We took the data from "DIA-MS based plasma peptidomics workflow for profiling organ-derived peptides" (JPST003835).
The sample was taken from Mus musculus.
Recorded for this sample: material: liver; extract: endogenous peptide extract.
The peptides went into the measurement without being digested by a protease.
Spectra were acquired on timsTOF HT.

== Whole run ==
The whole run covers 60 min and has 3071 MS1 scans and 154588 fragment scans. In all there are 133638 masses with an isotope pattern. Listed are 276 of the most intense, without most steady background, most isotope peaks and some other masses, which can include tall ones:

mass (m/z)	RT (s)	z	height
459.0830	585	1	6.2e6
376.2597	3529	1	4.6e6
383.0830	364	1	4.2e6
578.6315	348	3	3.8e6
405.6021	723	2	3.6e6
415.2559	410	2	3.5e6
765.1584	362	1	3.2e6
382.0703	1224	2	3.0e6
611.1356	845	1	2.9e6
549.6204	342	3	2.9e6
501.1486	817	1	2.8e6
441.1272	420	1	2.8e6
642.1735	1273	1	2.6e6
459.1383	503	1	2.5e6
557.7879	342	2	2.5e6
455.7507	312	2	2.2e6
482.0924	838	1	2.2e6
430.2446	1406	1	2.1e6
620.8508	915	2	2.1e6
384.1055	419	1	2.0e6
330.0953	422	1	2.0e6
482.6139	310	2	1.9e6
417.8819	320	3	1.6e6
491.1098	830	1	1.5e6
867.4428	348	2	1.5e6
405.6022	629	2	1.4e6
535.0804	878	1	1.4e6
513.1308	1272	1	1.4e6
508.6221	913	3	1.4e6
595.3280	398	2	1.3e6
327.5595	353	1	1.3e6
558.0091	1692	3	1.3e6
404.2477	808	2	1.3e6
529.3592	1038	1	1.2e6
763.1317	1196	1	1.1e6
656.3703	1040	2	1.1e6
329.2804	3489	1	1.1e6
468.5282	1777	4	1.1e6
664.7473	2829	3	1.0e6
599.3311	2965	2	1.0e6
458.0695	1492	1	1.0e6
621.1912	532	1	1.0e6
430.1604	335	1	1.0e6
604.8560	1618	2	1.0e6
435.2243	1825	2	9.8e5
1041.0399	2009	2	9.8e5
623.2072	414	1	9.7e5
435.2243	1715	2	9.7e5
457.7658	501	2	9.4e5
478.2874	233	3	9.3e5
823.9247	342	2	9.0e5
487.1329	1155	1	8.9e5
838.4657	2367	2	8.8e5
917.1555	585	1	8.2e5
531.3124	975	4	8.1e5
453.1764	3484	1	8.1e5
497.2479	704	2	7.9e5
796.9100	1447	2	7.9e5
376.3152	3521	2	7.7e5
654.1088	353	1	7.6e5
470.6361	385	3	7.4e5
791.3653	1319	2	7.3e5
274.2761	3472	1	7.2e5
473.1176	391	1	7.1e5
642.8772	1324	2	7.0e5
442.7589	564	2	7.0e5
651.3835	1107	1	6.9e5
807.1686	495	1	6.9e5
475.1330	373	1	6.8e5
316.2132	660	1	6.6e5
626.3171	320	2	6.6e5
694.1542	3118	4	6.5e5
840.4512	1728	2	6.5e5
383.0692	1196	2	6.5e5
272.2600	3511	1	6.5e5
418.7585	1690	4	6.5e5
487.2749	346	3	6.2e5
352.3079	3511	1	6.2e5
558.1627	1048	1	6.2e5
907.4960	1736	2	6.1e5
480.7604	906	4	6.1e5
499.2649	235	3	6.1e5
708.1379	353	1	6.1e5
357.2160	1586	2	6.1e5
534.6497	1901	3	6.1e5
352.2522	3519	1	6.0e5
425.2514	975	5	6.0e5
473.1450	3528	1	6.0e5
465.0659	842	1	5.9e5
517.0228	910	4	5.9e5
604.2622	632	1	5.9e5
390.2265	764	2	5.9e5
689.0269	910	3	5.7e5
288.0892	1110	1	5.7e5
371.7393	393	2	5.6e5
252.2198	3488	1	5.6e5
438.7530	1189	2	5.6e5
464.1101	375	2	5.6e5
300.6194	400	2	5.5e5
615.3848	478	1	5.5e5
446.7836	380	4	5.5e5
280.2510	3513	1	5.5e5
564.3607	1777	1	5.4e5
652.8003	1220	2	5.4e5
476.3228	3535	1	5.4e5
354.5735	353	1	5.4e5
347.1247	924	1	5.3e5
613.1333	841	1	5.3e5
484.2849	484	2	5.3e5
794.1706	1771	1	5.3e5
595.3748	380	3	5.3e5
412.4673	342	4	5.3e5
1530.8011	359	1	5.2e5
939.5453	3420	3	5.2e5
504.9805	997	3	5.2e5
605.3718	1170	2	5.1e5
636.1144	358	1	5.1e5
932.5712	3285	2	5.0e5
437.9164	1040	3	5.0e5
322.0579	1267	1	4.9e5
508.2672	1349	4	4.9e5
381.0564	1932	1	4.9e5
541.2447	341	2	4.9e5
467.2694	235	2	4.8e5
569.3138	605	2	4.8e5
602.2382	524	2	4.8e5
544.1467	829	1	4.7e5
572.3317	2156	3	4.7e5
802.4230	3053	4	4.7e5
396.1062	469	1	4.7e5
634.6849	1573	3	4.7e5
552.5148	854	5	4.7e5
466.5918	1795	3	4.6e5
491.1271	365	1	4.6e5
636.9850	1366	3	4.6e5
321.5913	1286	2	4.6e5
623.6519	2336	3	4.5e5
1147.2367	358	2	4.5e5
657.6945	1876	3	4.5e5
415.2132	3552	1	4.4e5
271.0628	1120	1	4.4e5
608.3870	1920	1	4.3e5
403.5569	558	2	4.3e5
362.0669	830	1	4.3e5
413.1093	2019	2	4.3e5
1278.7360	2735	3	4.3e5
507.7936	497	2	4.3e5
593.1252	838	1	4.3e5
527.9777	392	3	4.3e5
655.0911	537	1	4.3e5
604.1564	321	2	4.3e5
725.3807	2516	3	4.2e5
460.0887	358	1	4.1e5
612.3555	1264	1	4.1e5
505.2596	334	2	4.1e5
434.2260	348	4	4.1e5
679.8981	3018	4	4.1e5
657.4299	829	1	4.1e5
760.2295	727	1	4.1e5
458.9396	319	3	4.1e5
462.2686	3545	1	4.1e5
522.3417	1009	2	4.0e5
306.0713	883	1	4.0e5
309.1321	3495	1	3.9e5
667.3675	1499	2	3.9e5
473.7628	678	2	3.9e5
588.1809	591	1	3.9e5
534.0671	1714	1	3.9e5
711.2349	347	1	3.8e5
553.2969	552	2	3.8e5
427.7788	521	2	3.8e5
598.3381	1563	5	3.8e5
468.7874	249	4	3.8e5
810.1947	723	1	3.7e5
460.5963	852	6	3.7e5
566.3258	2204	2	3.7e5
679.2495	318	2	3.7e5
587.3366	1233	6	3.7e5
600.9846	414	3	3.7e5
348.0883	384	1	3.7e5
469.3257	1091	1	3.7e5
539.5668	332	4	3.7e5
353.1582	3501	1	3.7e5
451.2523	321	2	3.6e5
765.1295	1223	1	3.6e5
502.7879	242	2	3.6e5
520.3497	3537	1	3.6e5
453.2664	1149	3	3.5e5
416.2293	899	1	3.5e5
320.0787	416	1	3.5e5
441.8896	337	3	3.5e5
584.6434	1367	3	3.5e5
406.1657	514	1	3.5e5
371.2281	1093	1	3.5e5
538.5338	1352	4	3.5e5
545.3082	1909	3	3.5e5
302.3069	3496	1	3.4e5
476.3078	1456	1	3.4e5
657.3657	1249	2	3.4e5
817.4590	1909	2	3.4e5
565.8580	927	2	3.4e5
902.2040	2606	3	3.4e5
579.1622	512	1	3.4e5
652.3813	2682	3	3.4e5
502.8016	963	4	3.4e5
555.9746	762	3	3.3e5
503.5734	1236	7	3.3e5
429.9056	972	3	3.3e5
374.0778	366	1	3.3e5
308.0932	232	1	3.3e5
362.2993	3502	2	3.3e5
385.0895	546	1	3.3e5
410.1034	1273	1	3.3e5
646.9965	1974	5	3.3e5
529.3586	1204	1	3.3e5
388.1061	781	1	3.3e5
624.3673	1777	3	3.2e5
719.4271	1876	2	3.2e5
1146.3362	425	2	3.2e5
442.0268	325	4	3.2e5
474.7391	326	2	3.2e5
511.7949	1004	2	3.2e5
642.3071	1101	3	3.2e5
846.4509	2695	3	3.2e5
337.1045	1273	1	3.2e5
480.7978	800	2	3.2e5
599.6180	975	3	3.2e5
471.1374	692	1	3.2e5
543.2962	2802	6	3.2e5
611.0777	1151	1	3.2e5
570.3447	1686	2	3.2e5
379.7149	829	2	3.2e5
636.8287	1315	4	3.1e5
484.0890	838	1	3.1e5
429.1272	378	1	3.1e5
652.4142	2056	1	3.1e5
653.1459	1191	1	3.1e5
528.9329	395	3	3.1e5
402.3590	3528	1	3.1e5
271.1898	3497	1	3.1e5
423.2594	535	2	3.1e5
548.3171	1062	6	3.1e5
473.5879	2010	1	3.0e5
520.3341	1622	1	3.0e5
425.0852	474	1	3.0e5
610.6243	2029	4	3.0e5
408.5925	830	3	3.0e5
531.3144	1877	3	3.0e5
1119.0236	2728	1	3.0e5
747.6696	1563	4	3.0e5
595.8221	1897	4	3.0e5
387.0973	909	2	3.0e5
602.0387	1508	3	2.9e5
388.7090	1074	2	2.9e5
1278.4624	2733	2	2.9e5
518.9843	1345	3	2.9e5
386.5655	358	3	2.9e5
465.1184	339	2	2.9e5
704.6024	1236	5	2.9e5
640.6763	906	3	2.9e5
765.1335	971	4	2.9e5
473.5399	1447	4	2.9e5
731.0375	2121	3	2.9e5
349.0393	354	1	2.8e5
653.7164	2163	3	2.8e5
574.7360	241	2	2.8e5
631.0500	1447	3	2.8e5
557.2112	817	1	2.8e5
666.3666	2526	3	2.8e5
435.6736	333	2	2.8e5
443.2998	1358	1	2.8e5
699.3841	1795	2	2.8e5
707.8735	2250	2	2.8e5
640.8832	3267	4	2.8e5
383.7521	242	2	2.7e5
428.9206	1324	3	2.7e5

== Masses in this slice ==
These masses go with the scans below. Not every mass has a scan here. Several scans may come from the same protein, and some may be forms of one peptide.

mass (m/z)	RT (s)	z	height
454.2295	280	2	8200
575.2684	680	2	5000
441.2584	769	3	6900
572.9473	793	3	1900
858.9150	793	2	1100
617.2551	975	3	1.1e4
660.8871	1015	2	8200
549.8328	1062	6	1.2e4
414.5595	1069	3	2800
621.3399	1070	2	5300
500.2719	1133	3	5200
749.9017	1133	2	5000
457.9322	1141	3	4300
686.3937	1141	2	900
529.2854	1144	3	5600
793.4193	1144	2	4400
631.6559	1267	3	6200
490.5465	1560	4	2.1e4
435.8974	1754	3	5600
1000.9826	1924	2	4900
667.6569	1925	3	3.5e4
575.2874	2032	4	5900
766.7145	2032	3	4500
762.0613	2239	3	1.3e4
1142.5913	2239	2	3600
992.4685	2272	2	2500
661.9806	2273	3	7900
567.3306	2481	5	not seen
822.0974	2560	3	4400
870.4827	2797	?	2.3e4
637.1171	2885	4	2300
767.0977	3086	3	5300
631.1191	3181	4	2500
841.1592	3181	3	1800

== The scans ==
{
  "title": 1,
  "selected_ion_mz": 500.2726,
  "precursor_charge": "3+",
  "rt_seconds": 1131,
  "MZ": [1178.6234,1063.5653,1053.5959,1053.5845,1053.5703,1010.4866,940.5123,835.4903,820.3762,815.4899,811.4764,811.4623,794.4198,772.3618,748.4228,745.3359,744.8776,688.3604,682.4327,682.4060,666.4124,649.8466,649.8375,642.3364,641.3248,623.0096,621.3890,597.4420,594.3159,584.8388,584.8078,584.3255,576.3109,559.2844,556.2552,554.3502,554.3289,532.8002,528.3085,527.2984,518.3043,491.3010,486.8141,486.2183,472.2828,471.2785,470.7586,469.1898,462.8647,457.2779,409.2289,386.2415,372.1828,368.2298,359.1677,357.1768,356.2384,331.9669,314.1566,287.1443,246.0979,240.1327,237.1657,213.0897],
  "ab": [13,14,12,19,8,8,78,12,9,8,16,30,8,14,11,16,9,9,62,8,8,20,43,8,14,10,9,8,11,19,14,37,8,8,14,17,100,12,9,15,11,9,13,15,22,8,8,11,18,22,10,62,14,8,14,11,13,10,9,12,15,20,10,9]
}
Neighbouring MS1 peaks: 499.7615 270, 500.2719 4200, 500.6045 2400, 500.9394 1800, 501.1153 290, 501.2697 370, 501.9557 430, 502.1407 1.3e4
Sequences that fit:
  SLMNLEEKPAPAAK (prob. 99%)
Protein: Apolipoprotein A-II (Apoa2, P09813)
Assignments: internal APA at 240.13, b3-H2O at 314.16, internal NLE at 357.18, y4-H2O at 368.23, y4 at 386.24, y5 at 457.28, y9 2+ at 470.76, internal NLEE at 486.22, y10-H2O 2+ at 518.30, y10 2+ at 527.30, y6 at 554.33, b5 at 559.28, y11 2+ at 584.33, b12 2+ at 641.32, y12 2+ at 649.85, y7 at 682.43, y8 at 811.46, y9 at 940.51, y10 at 1053.60

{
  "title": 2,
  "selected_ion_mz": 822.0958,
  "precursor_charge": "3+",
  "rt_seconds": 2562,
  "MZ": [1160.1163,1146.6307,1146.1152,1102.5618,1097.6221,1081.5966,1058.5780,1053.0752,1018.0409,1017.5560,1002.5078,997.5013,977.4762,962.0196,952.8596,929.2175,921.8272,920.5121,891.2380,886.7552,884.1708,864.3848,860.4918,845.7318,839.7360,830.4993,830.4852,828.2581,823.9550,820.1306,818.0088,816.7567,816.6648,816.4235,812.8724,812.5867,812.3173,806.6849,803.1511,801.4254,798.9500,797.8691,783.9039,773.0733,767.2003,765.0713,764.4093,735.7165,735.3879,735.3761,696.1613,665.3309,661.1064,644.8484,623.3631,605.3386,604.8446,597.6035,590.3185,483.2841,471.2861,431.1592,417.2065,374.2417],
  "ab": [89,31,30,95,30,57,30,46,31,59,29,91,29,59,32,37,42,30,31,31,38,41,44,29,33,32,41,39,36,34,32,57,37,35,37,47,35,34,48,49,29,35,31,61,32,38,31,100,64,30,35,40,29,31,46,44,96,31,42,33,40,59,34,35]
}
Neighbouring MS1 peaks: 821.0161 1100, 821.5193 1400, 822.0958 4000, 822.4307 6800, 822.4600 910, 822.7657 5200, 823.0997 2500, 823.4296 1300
Sequences that fit:
  [Acetyl]-MEGALAERVGAEPFHRVTPLLE (prob. 90%)
Protein: Serine dehydratase-like (Sdsl, Q8R238)
Assignments: b4 at 431.16, y4 at 471.29, y10 2+ at 604.84, y21 3+ at 764.41, parent-NH3 3+ at 816.42, parent-NH3 3+ 13C at 816.76, b18 2+ at 997.50, y18 2+ at 1017.56, y19 2+ at 1053.08, y20 2+ at 1081.60, b20 2+ at 1102.56, y21 2+ at 1146.12

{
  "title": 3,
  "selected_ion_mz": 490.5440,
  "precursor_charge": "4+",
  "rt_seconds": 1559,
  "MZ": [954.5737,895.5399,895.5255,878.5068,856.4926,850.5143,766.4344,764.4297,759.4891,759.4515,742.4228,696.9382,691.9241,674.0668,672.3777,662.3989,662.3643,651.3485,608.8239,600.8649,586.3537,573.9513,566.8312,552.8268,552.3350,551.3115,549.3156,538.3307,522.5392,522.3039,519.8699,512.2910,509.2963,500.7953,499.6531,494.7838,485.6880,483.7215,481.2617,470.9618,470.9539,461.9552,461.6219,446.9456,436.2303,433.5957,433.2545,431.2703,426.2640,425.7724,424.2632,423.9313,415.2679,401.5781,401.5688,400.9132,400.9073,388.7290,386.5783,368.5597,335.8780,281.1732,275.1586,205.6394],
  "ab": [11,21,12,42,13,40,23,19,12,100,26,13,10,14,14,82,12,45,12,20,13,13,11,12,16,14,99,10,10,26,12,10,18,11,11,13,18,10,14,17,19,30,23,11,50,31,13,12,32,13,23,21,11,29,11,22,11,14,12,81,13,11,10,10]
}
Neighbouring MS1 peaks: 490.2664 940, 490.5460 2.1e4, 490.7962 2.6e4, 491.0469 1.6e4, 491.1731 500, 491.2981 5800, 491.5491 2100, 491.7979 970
Sequences that fit:
  QIVHALPVLMAVLAANVIS (prob. 60%)
Protein: Chloride channel protein ClC-Ka (Clcnka, Q9WUB7), if the peptide is right
Assignments: b5 2+ at 275.16, internal PVLMA at 512.29, b5 at 549.32, b6 at 662.40, b7-NH3 at 742.42, b7 at 759.45, y17-H2O 2+ at 850.51, b9-NH3 at 954.57

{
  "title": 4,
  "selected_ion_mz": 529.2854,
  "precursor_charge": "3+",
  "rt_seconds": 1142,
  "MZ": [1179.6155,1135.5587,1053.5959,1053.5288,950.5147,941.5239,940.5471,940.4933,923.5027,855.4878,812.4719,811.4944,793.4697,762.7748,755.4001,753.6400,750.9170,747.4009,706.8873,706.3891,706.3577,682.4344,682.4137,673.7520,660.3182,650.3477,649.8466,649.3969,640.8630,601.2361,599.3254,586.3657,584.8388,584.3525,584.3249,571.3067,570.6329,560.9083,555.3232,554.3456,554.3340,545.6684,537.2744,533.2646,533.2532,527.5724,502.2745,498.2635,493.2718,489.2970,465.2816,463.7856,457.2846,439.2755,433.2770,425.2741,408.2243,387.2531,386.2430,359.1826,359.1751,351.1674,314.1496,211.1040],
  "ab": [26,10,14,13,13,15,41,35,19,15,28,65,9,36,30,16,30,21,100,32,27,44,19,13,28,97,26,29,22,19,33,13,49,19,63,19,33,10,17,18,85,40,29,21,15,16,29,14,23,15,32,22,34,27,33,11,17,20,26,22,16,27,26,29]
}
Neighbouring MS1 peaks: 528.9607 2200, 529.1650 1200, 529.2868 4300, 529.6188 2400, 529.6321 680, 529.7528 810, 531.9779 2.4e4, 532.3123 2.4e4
Compared with scan 1, the neutral mass is about 87.04 Da heavier. Shared peaks include scan 1's y4, y5, y6, y7, y10, y11 2+ and y12 2+.
Sequences that fit:
  SSLMNLEEKPAPAAK (prob. 99%)
Protein: Apolipoprotein A-II (Apoa2, P09813)
Assignments: internal LMN at 359.18, y4 at 386.24, internal PAPAA at 408.22, y5 at 457.28, y6 at 554.33, y11 2+ at 584.32, y12 2+ at 649.85, y7 at 682.43, y13 2+ at 706.39, y8-H2O at 793.47, y10 at 1053.60

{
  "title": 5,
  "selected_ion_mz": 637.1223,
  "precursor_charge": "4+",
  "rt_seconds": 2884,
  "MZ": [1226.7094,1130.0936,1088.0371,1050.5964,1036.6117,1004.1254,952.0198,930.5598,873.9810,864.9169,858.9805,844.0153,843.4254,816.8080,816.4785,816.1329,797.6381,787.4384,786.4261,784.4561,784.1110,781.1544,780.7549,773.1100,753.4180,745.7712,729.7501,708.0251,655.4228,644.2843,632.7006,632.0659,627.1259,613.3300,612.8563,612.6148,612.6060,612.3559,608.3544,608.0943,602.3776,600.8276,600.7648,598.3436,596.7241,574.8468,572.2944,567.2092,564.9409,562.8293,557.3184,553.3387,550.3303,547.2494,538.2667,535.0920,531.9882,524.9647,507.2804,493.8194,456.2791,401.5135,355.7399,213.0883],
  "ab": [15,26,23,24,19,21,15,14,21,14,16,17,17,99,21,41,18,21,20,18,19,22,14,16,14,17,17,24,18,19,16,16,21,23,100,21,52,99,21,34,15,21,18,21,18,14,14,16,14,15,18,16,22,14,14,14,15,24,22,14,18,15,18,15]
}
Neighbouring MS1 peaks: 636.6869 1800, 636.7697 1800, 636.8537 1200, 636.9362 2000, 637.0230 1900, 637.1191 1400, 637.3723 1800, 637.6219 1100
Sequences that fit:
  VPNYQALLRGVLYQTVSRKVALG (prob. 90%)
Protein: Collagen alpha-1(VI) chain (Col6a1, Q04857)
Assignments: y22 4+ at 612.36, y22 4+ 13C at 612.61, y22 4+ 13C2 at 612.86, b19 3+ at 729.75, y20 3+ at 745.77, b7 at 786.43, y22 3+ at 816.13, b15 2+ at 858.98, y9 at 930.56, b17 2+ at 952.02, y19 2+ at 1036.61, b22-H2O 2+ at 1226.71

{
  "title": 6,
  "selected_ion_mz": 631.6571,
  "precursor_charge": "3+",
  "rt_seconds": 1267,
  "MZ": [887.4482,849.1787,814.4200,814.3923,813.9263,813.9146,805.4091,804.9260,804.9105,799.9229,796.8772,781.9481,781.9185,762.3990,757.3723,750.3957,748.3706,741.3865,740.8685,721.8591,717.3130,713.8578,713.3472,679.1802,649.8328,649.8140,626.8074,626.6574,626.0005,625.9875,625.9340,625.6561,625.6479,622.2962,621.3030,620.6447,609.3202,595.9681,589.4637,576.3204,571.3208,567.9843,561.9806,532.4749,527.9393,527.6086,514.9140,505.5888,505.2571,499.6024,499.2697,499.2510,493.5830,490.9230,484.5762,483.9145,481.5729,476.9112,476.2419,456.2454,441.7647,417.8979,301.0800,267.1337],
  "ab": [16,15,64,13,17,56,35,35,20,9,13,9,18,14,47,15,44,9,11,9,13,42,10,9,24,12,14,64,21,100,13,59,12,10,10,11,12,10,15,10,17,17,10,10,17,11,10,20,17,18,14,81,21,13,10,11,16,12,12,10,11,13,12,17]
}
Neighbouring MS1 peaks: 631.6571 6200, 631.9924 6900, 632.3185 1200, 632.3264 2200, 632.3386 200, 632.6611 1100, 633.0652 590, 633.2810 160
Sequences that fit:
  ALVKRQADGPDM[Oxidation]QSLFT (prob. 90%)
Protein: Apolipoprotein A-II (Apoa2, P09813)
Assignments: y2 at 267.13, b8 2+ at 441.76, b11 2+ at 576.32, parent-H2O 3+ at 625.66, parent-NH3 3+ at 625.99, b12 2+ at 649.83, b13 2+ at 713.86, b14-H2O 2+ at 748.37, b14 2+ at 757.37, y14-NH3 2+ at 796.88, b15-H2O 2+ at 804.91, b15-NH3 2+ at 805.41, b15 2+ at 813.91, b15 2+ 13C at 814.42, b16 2+ at 887.45

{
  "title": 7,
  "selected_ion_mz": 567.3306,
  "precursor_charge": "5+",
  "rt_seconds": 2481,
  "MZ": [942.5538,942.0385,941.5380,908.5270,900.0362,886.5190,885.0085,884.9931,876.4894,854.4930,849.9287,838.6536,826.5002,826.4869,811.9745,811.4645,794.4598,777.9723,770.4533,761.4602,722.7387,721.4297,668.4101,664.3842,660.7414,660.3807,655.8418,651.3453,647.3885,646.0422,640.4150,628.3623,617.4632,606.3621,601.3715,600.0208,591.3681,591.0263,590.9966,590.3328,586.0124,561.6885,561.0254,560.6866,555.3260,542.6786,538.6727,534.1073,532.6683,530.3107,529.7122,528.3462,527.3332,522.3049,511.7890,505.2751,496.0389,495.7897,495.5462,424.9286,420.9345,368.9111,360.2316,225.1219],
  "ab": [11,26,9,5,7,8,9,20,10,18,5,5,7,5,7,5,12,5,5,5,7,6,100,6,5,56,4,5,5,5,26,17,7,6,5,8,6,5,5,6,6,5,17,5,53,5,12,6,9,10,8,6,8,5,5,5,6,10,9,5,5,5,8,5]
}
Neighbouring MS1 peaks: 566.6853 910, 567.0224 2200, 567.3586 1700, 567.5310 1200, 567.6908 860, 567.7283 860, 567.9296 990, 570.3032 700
Sequences that fit:
  RVLGELWPLFGGRLTKPERGKLFY (prob. 90%)
Protein: ATP-binding cassette sub-family D member 3 (Abcd3, P55096)
Assignments: y8 2+ at 505.28, y13 3+ at 522.30, a5 at 527.33, b5 at 555.33, y15 3+ at 590.33, internal PLFGGR at 628.36, a6 at 640.42, y17 3+ at 660.38, b6 at 668.41, y14 2+ at 811.46, a7 at 826.50, b7 at 854.49, y15-NH3 2+ at 876.49, y15 2+ at 884.99, y16 2+ at 941.54

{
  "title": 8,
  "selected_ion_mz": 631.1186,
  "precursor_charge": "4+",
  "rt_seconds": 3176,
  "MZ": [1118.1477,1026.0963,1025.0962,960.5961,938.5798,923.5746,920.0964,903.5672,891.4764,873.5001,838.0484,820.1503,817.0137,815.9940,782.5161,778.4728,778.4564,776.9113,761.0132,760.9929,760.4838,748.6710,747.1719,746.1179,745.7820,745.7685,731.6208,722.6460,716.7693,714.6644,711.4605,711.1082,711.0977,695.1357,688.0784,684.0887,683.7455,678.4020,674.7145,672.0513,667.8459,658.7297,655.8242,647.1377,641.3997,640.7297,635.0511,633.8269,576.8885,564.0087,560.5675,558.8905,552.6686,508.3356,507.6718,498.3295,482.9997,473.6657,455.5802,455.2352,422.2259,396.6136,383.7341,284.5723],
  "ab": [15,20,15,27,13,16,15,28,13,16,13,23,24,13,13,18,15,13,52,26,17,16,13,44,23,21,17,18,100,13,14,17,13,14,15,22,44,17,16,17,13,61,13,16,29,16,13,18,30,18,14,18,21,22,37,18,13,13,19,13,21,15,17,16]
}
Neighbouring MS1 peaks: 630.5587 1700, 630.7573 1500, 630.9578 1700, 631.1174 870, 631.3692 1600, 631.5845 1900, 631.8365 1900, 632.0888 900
Sequences that fit:
  [Acetyl]-MLSVENGLDPRAAIQVIKKKLVG (prob. 90%)
Protein: Pleckstrin homology domain-containing family M member 1 (Plekhm1, Q7TSI1)
Assignments: b4-H2O at 455.24, y9-NH3 2+ at 498.33, y14 3+ at 507.67, y18 3+ at 640.73, y19 3+ at 683.75, y20 3+ at 716.77, y21 3+ at 745.78, y21 3+ 13C at 746.12, y14 2+ at 761.01, y17 2+ at 903.57, y18 2+ at 960.60, y19 2+ at 1025.10, y21 2+ at 1118.15

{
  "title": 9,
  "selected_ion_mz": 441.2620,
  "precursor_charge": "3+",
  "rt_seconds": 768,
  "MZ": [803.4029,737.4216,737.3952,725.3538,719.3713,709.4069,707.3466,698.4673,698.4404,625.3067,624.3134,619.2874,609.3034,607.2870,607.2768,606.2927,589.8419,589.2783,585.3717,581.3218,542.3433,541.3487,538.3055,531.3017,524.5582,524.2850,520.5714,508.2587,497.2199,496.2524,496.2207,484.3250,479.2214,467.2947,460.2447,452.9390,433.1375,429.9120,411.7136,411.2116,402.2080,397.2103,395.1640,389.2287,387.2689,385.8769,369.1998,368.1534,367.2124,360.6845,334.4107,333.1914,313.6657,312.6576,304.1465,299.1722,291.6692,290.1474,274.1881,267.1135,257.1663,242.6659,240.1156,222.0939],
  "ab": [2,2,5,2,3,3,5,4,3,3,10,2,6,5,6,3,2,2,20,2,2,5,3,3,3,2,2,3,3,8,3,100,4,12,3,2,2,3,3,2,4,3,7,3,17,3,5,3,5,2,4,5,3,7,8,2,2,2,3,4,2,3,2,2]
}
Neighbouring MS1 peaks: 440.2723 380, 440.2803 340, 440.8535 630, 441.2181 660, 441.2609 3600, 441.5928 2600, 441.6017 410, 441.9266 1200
Sequences that fit:
  KTHEQLTPLVR (prob. 99%)
Protein: Apolipoprotein A-II (Apoa2, P09813)
Assignments: b4-NH3 2+ at 240.12, y4 2+ at 242.67, y2 at 274.19, b5-NH3 2+ at 304.15, b5 2+ at 312.66, b6-NH3 2+ at 360.68, b3 at 367.21, b6 2+ at 369.20, y3 at 387.27, b7-NH3 2+ at 411.21, y4-NH3 at 467.29, b4-NH3 at 479.22, y4 at 484.33, b4 at 496.25, y9-NH3 2+ at 538.31, y5 at 585.37, b5-H2O at 606.29, b5-NH3 at 607.29, b5 at 624.31, y6 at 698.47, b6-H2O at 719.37, b6 at 737.40

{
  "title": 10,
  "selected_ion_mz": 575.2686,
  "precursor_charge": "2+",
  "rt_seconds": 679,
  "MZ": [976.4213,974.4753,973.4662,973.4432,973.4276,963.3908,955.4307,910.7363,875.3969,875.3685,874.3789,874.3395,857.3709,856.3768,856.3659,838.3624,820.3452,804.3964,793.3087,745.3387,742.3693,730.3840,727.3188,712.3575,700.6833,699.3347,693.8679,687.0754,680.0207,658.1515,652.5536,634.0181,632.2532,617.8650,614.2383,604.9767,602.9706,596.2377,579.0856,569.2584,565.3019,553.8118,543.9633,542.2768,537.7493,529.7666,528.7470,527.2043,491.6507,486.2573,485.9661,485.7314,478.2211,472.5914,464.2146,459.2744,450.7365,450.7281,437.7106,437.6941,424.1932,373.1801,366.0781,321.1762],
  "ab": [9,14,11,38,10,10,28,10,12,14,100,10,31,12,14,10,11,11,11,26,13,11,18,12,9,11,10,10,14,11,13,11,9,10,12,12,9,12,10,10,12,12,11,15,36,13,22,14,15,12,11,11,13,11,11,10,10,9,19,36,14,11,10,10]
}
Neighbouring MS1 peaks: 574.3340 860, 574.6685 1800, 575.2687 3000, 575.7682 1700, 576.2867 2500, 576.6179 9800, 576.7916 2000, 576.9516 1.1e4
Sequences that fit:
  EDKDGSLEVTG (prob. 90%)
Protein: Lon protease homolog, mitochondrial (Lonp1, Q8CGK3)
Assignments: b8 2+ at 437.69, b9-H2O 2+ at 478.22, b5-H2O at 527.20, b10-H2O 2+ at 528.75, b10 2+ at 537.75, b6-H2O at 614.24, b6 at 632.25, b7-H2O at 727.32, b7 at 745.34, b8-H2O at 856.37, b8 at 874.38, b9-H2O at 955.43, b9 at 973.44

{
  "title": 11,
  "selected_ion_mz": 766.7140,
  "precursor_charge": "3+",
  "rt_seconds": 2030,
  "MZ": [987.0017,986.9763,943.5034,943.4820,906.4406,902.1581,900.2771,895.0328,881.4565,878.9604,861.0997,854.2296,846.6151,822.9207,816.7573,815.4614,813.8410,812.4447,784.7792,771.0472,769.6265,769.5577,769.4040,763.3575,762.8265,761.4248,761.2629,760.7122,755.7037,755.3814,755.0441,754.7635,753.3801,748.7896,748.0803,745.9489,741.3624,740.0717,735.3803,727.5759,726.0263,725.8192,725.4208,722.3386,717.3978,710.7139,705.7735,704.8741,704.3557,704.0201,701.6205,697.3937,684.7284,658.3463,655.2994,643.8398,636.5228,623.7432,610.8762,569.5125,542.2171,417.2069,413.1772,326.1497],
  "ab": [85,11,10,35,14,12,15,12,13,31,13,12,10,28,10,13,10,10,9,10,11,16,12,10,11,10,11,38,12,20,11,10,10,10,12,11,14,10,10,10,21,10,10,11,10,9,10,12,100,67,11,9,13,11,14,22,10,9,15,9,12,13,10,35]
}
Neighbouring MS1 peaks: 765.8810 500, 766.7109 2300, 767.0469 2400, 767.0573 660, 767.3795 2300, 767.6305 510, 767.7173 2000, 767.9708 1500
Sequences that fit:
  STHSELLEDYYQSGRMLLR (prob. 90%)
Protein: ATP-binding cassette sub-family D member 3 (Abcd3, P55096)
Assignments: b3 at 326.15, b4 at 413.18, b5 at 542.22, y10 2+ at 643.84, b6 at 655.30, y17 3+ at 704.02, y17 3+ 13C at 704.36, parent-H2O 3+ at 760.71, y7-NH3 at 815.46, y14 2+ at 878.96, y15 2+ at 943.48, y8-NH3 at 943.50, y16 2+ at 987.00

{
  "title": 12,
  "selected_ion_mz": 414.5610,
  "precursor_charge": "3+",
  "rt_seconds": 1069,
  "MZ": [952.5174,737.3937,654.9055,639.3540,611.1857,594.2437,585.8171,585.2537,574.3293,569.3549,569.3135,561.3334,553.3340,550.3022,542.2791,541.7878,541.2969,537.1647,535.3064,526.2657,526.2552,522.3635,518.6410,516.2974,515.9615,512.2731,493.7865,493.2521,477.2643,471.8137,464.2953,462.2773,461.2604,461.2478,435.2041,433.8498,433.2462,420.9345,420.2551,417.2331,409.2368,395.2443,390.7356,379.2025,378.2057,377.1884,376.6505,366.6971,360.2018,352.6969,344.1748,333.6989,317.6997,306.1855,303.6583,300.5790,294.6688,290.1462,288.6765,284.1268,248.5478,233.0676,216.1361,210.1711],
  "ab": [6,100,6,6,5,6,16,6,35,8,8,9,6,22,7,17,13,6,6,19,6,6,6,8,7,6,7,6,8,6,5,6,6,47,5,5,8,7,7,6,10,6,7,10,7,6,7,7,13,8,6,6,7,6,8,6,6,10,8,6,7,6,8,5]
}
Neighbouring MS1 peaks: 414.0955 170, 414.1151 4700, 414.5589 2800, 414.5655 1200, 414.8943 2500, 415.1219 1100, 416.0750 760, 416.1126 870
Sequences that fit:
  AAFSKYLTARN (prob. 99%)
Protein: ATP-binding cassette sub-family D member 3 (Abcd3, P55096)
Assignments: internal SK at 216.14, b3 at 290.15, y3 at 360.20, b4 at 377.19, internal YLT at 378.21, y7 2+ at 433.25, y4 at 461.25, b9 2+ at 477.26, internal FSKY at 526.27, y9-H2O 2+ at 541.30, y9-NH3 2+ at 541.79, y9 2+ at 550.30, y5 at 574.33, y10 2+ at 585.82, y6 at 737.39, y8 at 952.52

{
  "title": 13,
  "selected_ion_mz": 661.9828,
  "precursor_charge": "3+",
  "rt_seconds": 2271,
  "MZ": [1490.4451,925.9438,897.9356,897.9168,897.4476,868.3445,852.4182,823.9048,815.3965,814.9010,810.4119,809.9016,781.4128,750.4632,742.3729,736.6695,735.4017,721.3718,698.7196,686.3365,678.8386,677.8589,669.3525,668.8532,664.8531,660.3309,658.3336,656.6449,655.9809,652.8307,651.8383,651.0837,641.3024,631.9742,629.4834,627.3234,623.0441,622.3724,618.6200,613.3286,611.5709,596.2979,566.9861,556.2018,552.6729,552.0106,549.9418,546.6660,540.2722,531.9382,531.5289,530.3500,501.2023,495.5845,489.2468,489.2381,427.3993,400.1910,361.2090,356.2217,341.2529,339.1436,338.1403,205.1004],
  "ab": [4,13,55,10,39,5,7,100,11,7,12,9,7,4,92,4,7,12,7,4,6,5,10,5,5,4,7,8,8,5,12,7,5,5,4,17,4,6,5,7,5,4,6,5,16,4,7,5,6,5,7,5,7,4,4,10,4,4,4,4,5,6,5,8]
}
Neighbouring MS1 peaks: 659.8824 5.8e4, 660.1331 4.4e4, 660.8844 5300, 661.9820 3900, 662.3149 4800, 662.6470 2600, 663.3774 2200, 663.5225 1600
Sequences that fit:
  [Gln->pyro-Glu]-QFRKTHPDIFTEYFGD (prob. 90%)
Protein: DEP domain-containing protein 7 (Depdc7, Q91WS7)
Assignments: y3 at 338.14, y4 at 501.20, b10 2+ at 627.32, parent-H2O 3+ at 655.98, b11-H2O 2+ at 668.85, b11 2+ at 677.86, b12 2+ at 742.37, b6 at 781.41, b13-H2O 2+ at 814.90, b13-NH3 2+ at 815.40, b13 2+ at 823.90, b14 2+ at 897.45, b15 2+ at 925.94

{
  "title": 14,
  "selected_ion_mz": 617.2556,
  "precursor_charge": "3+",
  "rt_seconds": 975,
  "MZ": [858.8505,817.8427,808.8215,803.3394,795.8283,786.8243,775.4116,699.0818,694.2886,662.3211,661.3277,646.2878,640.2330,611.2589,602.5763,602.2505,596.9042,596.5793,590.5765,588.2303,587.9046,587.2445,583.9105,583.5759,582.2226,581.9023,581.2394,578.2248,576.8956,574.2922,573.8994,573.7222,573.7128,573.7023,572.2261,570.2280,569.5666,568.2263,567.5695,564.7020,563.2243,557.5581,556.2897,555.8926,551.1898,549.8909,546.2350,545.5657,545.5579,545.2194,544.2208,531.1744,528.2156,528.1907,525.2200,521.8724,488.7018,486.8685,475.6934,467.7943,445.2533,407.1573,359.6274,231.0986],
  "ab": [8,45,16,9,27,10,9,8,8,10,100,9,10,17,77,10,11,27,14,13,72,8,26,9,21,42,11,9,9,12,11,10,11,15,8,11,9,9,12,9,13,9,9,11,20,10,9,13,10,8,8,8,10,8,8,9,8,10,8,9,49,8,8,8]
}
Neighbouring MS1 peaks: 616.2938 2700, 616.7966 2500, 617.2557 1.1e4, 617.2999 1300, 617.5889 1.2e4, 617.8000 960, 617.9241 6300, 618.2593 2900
Sequences that fit:
  GEEEEEEDELSRESSP-[Amidated] (prob. 60%)
Protein: Armadillo repeat containing, X-linked 4 (Armcx4, E9PWM3), if the peptide is right
Assignments: y5-H2O at 556.29, y5 at 574.29, parent-H2O 3+ at 611.26, y6 at 661.33, y12-H2O 2+ at 694.29

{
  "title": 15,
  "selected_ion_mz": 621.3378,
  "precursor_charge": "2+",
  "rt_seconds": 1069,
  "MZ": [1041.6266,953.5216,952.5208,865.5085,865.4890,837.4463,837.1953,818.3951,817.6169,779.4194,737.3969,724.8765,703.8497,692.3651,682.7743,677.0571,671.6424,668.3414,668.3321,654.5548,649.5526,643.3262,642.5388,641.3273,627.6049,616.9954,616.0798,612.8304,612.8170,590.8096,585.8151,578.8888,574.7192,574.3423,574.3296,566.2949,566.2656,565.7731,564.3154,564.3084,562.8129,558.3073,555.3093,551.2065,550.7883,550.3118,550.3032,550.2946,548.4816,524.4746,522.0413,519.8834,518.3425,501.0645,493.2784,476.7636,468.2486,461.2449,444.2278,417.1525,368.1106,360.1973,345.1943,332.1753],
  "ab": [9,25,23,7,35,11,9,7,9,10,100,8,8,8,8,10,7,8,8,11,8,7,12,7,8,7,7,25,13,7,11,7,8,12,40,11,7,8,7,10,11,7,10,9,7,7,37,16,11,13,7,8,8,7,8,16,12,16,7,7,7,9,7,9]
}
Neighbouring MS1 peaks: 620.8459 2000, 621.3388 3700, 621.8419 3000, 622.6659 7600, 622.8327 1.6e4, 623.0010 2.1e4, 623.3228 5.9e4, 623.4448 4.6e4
Same neutral mass as scan 12, at another charge and at about the same time. The peaks in common include that scan's y3, y4, y5, y6, y8, y9 2+ and y10 2+.
Sequences that fit:
  AAFSKYLTARN (prob. 99%)
Protein: ATP-binding cassette sub-family D member 3 (Abcd3, P55096)
Assignments: y3 at 360.20, y4-NH3 at 444.23, y4 at 461.24, b9-H2O 2+ at 468.25, y8 2+ at 476.76, y9 2+ at 550.29, b10 2+ at 555.31, y5 at 574.33, y10 2+ at 585.82, parent-NH3 2+ at 612.82, b6 at 668.34, y6 at 737.40, y7 at 865.49, y8 at 952.52, b9 at 953.52

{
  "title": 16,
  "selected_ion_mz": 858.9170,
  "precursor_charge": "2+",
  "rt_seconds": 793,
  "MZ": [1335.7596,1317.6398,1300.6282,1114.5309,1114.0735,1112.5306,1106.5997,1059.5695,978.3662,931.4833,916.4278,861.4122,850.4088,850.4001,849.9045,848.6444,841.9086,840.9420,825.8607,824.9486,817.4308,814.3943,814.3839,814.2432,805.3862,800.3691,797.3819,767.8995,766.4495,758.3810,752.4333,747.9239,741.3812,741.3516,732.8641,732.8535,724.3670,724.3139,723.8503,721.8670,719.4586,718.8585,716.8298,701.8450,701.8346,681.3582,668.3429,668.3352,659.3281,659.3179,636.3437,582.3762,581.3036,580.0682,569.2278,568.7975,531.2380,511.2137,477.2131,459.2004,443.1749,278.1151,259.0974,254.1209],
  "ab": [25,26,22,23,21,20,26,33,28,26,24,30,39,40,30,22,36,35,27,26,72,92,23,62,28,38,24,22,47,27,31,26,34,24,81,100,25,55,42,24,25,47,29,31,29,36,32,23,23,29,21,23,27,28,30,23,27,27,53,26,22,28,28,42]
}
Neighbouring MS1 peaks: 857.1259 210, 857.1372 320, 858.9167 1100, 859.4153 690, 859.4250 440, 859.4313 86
Sequences that fit:
  GGAYQKPTKQEEFYA (prob. 98%)
Protein: Syndecan-1 (Sdc1, P18828)
Assignments: b5-H2O at 459.20, b5 at 477.21, y4-H2O at 511.21, internal EEFY at 569.23, b12 2+ at 659.33, b13-H2O 2+ at 723.85, b13 2+ at 732.86, b14-H2O 2+ at 805.39, b14 2+ at 814.39, parent-H2O 2+ at 849.90, parent-NH3 2+ at 850.40, parent-H2O 2+ 13C at 850.41, b10 at 1059.57, y9 at 1112.53, b12-NH3 at 1300.63, b12 at 1317.64

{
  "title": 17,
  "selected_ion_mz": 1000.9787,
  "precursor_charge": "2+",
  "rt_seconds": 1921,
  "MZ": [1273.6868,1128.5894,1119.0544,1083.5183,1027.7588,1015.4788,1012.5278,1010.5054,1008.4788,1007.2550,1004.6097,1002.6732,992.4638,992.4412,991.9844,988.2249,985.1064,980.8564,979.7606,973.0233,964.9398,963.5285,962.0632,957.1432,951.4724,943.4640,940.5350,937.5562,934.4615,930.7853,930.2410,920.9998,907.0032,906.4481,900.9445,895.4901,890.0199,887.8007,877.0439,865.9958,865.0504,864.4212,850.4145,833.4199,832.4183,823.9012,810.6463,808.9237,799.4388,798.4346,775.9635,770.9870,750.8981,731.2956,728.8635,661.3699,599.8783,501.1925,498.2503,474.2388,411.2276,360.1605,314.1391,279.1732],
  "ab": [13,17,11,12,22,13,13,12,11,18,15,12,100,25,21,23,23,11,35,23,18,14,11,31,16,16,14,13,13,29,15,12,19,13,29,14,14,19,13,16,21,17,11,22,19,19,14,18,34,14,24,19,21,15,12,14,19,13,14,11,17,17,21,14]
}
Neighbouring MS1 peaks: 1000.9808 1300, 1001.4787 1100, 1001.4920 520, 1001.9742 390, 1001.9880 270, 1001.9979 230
Against scan 13, the neutral mass is about 17.02 Da heavier. Recurring here: that scan's y4. Moved by the same mass, divided by the ion's charge: that scan's b6 to 798.43, b12 2+ to 750.90, b13 2+ to 832.42, b15 2+ to 934.46.
Sequences that fit:
  QFRKTHPDIFTEYFGD (prob. 95%)
Protein: DEP domain-containing protein 7 (Depdc7, Q91WS7)
Assignments: y4 at 501.19, b5 at 661.37, y6 at 731.30, b12 2+ at 750.90, b6 at 798.43, b13-NH3 2+ at 823.90, b13 2+ at 832.42, b7 at 895.49, b15 2+ at 934.46, parent-H2O 2+ at 991.98, parent-NH3 2+ at 992.46, b8 at 1010.51

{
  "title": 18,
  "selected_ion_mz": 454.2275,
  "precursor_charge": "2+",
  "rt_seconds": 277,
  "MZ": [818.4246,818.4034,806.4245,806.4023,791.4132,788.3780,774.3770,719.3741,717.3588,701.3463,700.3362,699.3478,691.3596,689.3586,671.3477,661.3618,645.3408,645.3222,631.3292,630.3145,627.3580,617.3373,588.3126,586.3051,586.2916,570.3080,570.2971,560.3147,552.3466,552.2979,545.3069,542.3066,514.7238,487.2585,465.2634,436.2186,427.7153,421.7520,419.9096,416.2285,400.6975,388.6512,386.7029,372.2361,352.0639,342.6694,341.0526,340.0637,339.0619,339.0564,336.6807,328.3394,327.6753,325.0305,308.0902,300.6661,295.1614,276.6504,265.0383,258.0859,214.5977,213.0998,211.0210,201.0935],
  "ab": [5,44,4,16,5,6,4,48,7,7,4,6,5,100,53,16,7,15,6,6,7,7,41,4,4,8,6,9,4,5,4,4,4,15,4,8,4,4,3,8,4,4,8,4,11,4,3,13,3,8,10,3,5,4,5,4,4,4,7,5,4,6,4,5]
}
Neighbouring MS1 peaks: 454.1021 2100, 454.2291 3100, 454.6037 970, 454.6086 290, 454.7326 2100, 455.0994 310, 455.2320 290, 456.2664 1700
Sequences that fit:
  TSARATTEA (prob. 99%)
Protein: Carbonic anhydrase 14 (Ca14, Q9WVT6)
Assignments: b8-H2O 2+ at 400.70, b4 at 416.23, b5 at 487.26, a6 at 560.31, b6-H2O at 570.30, b6 at 588.31, y6-H2O at 630.31, a7 at 661.36, b7-H2O at 671.35, b7 at 689.36, y7 at 719.37, y8 at 806.40, b8 at 818.40

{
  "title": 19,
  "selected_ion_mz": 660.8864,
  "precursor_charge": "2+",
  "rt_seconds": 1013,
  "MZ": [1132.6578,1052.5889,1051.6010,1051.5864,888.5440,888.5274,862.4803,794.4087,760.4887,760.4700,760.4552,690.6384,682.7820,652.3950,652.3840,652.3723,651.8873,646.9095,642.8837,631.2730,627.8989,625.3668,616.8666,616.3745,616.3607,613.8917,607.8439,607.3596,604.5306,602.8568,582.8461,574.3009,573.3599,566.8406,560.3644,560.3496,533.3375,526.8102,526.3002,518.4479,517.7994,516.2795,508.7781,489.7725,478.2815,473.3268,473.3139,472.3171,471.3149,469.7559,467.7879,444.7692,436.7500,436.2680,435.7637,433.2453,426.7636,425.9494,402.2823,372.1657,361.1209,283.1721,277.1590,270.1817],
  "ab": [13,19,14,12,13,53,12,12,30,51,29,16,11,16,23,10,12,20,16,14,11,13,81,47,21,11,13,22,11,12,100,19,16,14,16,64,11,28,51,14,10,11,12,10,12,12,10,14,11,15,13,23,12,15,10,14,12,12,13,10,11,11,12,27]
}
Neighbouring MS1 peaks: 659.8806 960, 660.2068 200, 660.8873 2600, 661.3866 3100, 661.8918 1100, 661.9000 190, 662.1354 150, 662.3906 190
Sequences that fit:
  GVLYQTVSRKVA (prob. 99%)
Protein: Collagen alpha-1(VI) chain (Col6a1, Q04857)
Assignments: b3 at 270.18, b4 at 433.25, y8-H2O 2+ at 435.76, y8 2+ at 444.77, y4 at 473.31, y9 2+ at 526.30, y5 at 560.35, y10 2+ at 582.85, b11-H2O 2+ at 607.36, b11-NH3 2+ at 607.84, b11 2+ at 616.36, parent-H2O 2+ at 651.89, parent-NH3 2+ at 652.37, parent-H2O 2+ 13C at 652.40, y7 at 760.47, y8 at 888.53, y9 at 1051.59, b10 at 1132.66

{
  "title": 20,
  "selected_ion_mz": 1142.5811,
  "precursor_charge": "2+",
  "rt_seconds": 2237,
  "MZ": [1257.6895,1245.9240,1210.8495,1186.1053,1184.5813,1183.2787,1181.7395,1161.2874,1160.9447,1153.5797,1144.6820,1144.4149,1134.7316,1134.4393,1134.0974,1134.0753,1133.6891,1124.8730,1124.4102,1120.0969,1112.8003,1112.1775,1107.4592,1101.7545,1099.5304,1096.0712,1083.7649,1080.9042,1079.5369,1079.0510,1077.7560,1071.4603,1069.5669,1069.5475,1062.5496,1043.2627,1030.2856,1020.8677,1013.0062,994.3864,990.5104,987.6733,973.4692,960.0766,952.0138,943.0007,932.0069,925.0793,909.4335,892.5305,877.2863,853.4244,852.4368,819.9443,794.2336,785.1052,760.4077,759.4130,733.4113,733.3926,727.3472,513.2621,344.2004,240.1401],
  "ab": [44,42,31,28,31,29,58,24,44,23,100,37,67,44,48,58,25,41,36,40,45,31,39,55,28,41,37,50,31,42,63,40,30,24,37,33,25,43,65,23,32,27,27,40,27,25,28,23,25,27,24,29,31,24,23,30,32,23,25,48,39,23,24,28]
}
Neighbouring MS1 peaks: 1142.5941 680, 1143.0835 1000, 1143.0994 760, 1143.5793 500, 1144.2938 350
Sequences that fit:
  AQEKLYKEYLQMLQNGSLQ (prob. 90%)
Protein: Cysteine--tRNA ligase, cytoplasmic (Cars1, Q9ER72)
Assignments: b6 at 733.39, y7 at 759.41, b13 2+ at 819.94, b8 at 990.51, b17 2+ at 1013.01, b18 2+ at 1069.55, parent-NH3 2+ at 1134.08, b9 at 1153.58

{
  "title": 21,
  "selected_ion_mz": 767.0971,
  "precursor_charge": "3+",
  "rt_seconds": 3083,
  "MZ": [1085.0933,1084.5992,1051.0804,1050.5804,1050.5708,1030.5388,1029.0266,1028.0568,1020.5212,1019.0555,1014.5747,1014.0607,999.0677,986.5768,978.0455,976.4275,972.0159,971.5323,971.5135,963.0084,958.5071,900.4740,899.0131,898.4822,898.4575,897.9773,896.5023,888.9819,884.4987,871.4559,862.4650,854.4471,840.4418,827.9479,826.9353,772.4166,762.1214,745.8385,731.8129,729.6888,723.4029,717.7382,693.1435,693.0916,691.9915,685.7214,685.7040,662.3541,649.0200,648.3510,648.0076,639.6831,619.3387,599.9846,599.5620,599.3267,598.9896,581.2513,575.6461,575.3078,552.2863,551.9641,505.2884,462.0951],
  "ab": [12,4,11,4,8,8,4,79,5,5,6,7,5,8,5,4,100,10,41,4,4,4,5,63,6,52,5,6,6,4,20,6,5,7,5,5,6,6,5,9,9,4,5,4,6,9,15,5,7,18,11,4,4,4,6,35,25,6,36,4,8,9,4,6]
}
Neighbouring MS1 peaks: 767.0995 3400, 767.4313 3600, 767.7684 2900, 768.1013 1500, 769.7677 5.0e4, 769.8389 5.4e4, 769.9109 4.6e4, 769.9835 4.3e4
Sequences that fit:
  AAFSKYLTARNTSLAGAAFLLL (prob. 90%)
Protein: ATP-binding cassette sub-family D member 3 (Abcd3, P55096)
Assignments: b16 2+ at 826.94, b17 2+ at 862.47, b18-H2O 2+ at 888.98, b18 2+ at 897.98, b18 2+ 13C at 898.48, b19-NH3 2+ at 963.01, b19 2+ at 971.51, b20-H2O 2+ at 1019.06, b20 2+ at 1028.06, b21 2+ at 1084.60

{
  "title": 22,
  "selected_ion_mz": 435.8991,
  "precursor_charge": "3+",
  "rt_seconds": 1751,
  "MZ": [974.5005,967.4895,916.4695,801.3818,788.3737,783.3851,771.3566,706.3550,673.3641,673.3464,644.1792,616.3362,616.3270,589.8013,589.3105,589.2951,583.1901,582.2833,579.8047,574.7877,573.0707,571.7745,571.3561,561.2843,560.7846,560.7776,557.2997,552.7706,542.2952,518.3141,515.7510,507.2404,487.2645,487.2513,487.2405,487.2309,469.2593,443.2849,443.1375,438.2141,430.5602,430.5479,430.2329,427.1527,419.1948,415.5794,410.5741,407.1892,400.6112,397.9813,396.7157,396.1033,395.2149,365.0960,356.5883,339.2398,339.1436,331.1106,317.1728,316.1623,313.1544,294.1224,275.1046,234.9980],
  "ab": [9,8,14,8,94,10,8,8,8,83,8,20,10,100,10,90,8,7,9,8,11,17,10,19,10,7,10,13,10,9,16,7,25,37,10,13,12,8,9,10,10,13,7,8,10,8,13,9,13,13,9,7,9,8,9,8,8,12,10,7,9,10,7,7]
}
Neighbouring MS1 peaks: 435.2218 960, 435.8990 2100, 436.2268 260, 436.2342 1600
Sequences that fit:
  KGFGKDGFRFF (prob. 99%)
Protein: Pyridoxine-5'-phosphate oxidase (Pnpo, Q91XF0)
Assignments: y2 at 313.15, b3-NH3 at 316.16, b6 2+ at 317.17, y3 at 469.26, y8 2+ at 487.25, b5 at 518.31, y9 2+ at 560.78, y10 2+ at 589.30, y10 2+ 13C at 589.80, y4 at 616.33, y5 at 673.35, y6-NH3 at 771.36, y6 at 788.37, y7 at 916.47

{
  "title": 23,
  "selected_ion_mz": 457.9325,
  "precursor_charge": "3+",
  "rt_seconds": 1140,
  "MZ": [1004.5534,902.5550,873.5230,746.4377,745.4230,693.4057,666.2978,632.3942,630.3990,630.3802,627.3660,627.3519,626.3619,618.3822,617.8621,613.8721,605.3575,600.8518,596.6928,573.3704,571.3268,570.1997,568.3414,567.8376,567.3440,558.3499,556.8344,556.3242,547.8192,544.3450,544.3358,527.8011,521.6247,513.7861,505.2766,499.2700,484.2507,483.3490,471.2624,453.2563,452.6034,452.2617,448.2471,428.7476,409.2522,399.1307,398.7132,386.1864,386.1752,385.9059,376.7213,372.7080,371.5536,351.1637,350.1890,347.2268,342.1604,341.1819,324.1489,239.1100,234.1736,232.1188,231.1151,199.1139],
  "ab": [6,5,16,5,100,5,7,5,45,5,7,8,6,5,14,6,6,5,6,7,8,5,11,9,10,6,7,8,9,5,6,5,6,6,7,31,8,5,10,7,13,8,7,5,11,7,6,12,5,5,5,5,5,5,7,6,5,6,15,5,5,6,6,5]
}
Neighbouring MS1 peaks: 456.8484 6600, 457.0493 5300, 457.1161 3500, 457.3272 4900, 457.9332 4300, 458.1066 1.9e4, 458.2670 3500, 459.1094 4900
Sequences that fit:
  HTFIKDGARILT (prob. 99%)
Protein: Translation initiation factor eIF2B subunit alpha (Eif2b1, Q99LC8)
Assignments: b2 at 239.11, b3 at 386.19, y8-NH3 2+ at 428.75, parent-NH3 3+ at 452.26, b4 at 499.27, b9-NH3 2+ at 505.28, b9 2+ at 513.79, y10 2+ at 567.34, y5 at 573.37, y11 2+ at 617.86, b5 at 627.37, y6 at 630.40, y7 at 745.42, y8 at 873.52

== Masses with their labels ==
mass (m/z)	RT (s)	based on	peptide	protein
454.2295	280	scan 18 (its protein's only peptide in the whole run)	TSARATTEA	Ca14 (rests on one peptide)
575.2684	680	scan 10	EDKDGSLEVTG	Lonp1
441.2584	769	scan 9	KTHEQLTPLVR	Apoa2
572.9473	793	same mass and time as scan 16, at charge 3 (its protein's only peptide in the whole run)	GGAYQKPTKQEEFYA	Sdc1 (rests on one peptide)
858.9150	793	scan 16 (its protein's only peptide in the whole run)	GGAYQKPTKQEEFYA	Sdc1 (rests on one peptide)
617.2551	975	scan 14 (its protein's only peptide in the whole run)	GEEEEEEDELSRESSP-[Amidated] (uncertain)	Armcx4, if the peptide is right (rests on one peptide)
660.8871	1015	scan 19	GVLYQTVSRKVA	Col6a1
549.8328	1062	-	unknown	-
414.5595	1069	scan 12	AAFSKYLTARN	Abcd3
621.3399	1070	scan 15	AAFSKYLTARN	Abcd3
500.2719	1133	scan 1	SLMNLEEKPAPAAK	Apoa2
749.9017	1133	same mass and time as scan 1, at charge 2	SLMNLEEKPAPAAK	Apoa2
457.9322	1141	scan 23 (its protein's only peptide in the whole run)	HTFIKDGARILT	Eif2b1 (rests on one peptide)
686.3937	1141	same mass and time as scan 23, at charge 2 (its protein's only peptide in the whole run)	HTFIKDGARILT	Eif2b1 (rests on one peptide)
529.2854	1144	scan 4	SSLMNLEEKPAPAAK	Apoa2
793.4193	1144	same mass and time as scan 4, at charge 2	SSLMNLEEKPAPAAK	Apoa2
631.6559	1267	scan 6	ALVKRQADGPDM[Oxidation]QSLFT	Apoa2
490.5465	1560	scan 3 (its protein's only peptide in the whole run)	QIVHALPVLMAVLAANVIS (uncertain)	Clcnka, if the peptide is right (rests on one peptide)
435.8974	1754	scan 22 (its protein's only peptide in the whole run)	KGFGKDGFRFF	Pnpo (rests on one peptide)
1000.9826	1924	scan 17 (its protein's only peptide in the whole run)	QFRKTHPDIFTEYFGD	Depdc7 (rests on one peptide)
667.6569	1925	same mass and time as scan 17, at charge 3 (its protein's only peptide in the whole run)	QFRKTHPDIFTEYFGD	Depdc7 (rests on one peptide)
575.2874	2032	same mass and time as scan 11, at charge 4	STHSELLEDYYQSGRMLLR	Abcd3
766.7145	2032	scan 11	STHSELLEDYYQSGRMLLR	Abcd3
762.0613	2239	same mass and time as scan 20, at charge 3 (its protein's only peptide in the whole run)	AQEKLYKEYLQMLQNGSLQ	Cars1 (rests on one peptide)
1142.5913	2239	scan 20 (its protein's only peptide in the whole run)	AQEKLYKEYLQMLQNGSLQ	Cars1 (rests on one peptide)
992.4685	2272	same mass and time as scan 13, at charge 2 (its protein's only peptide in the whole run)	[Gln->pyro-Glu]-QFRKTHPDIFTEYFGD	Depdc7 (rests on one peptide)
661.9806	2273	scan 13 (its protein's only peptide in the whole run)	[Gln->pyro-Glu]-QFRKTHPDIFTEYFGD	Depdc7 (rests on one peptide)
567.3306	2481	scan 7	RVLGELWPLFGGRLTKPERGKLFY	Abcd3
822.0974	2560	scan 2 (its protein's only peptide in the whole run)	[Acetyl]-MEGALAERVGAEPFHRVTPLLE	Sdsl (rests on one peptide)
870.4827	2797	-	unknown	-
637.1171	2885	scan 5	VPNYQALLRGVLYQTVSRKVALG	Col6a1
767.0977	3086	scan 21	AAFSKYLTARNTSLAGAAFLLL	Abcd3
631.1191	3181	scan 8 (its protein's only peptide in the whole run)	[Acetyl]-MLSVENGLDPRAAIQVIKKKLVG	Plekhm1 (rests on one peptide)
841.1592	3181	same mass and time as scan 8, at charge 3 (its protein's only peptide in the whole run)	[Acetyl]-MLSVENGLDPRAAIQVIKKKLVG	Plekhm1 (rests on one peptide)

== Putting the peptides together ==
- Scans 1, 4, 6 and 9: 4 peptides of Apolipoprotein A-II (Apoa2, P09813). These scans cover residues 19-35, 67-77 and 88-102 of its 102 residues.
- Scans 5 and 19: 2 peptides of Collagen alpha-1(VI) chain (Col6a1, Q04857). These scans cover residues 1003-1025 of its 1025 residues.
- Scans 7, 11, 12, 15 and 21: 4 peptides of ATP-binding cassette sub-family D member 3 (Abcd3, P55096). These scans cover residues 2-23, 348-366 and 484-507 of its 659 residues.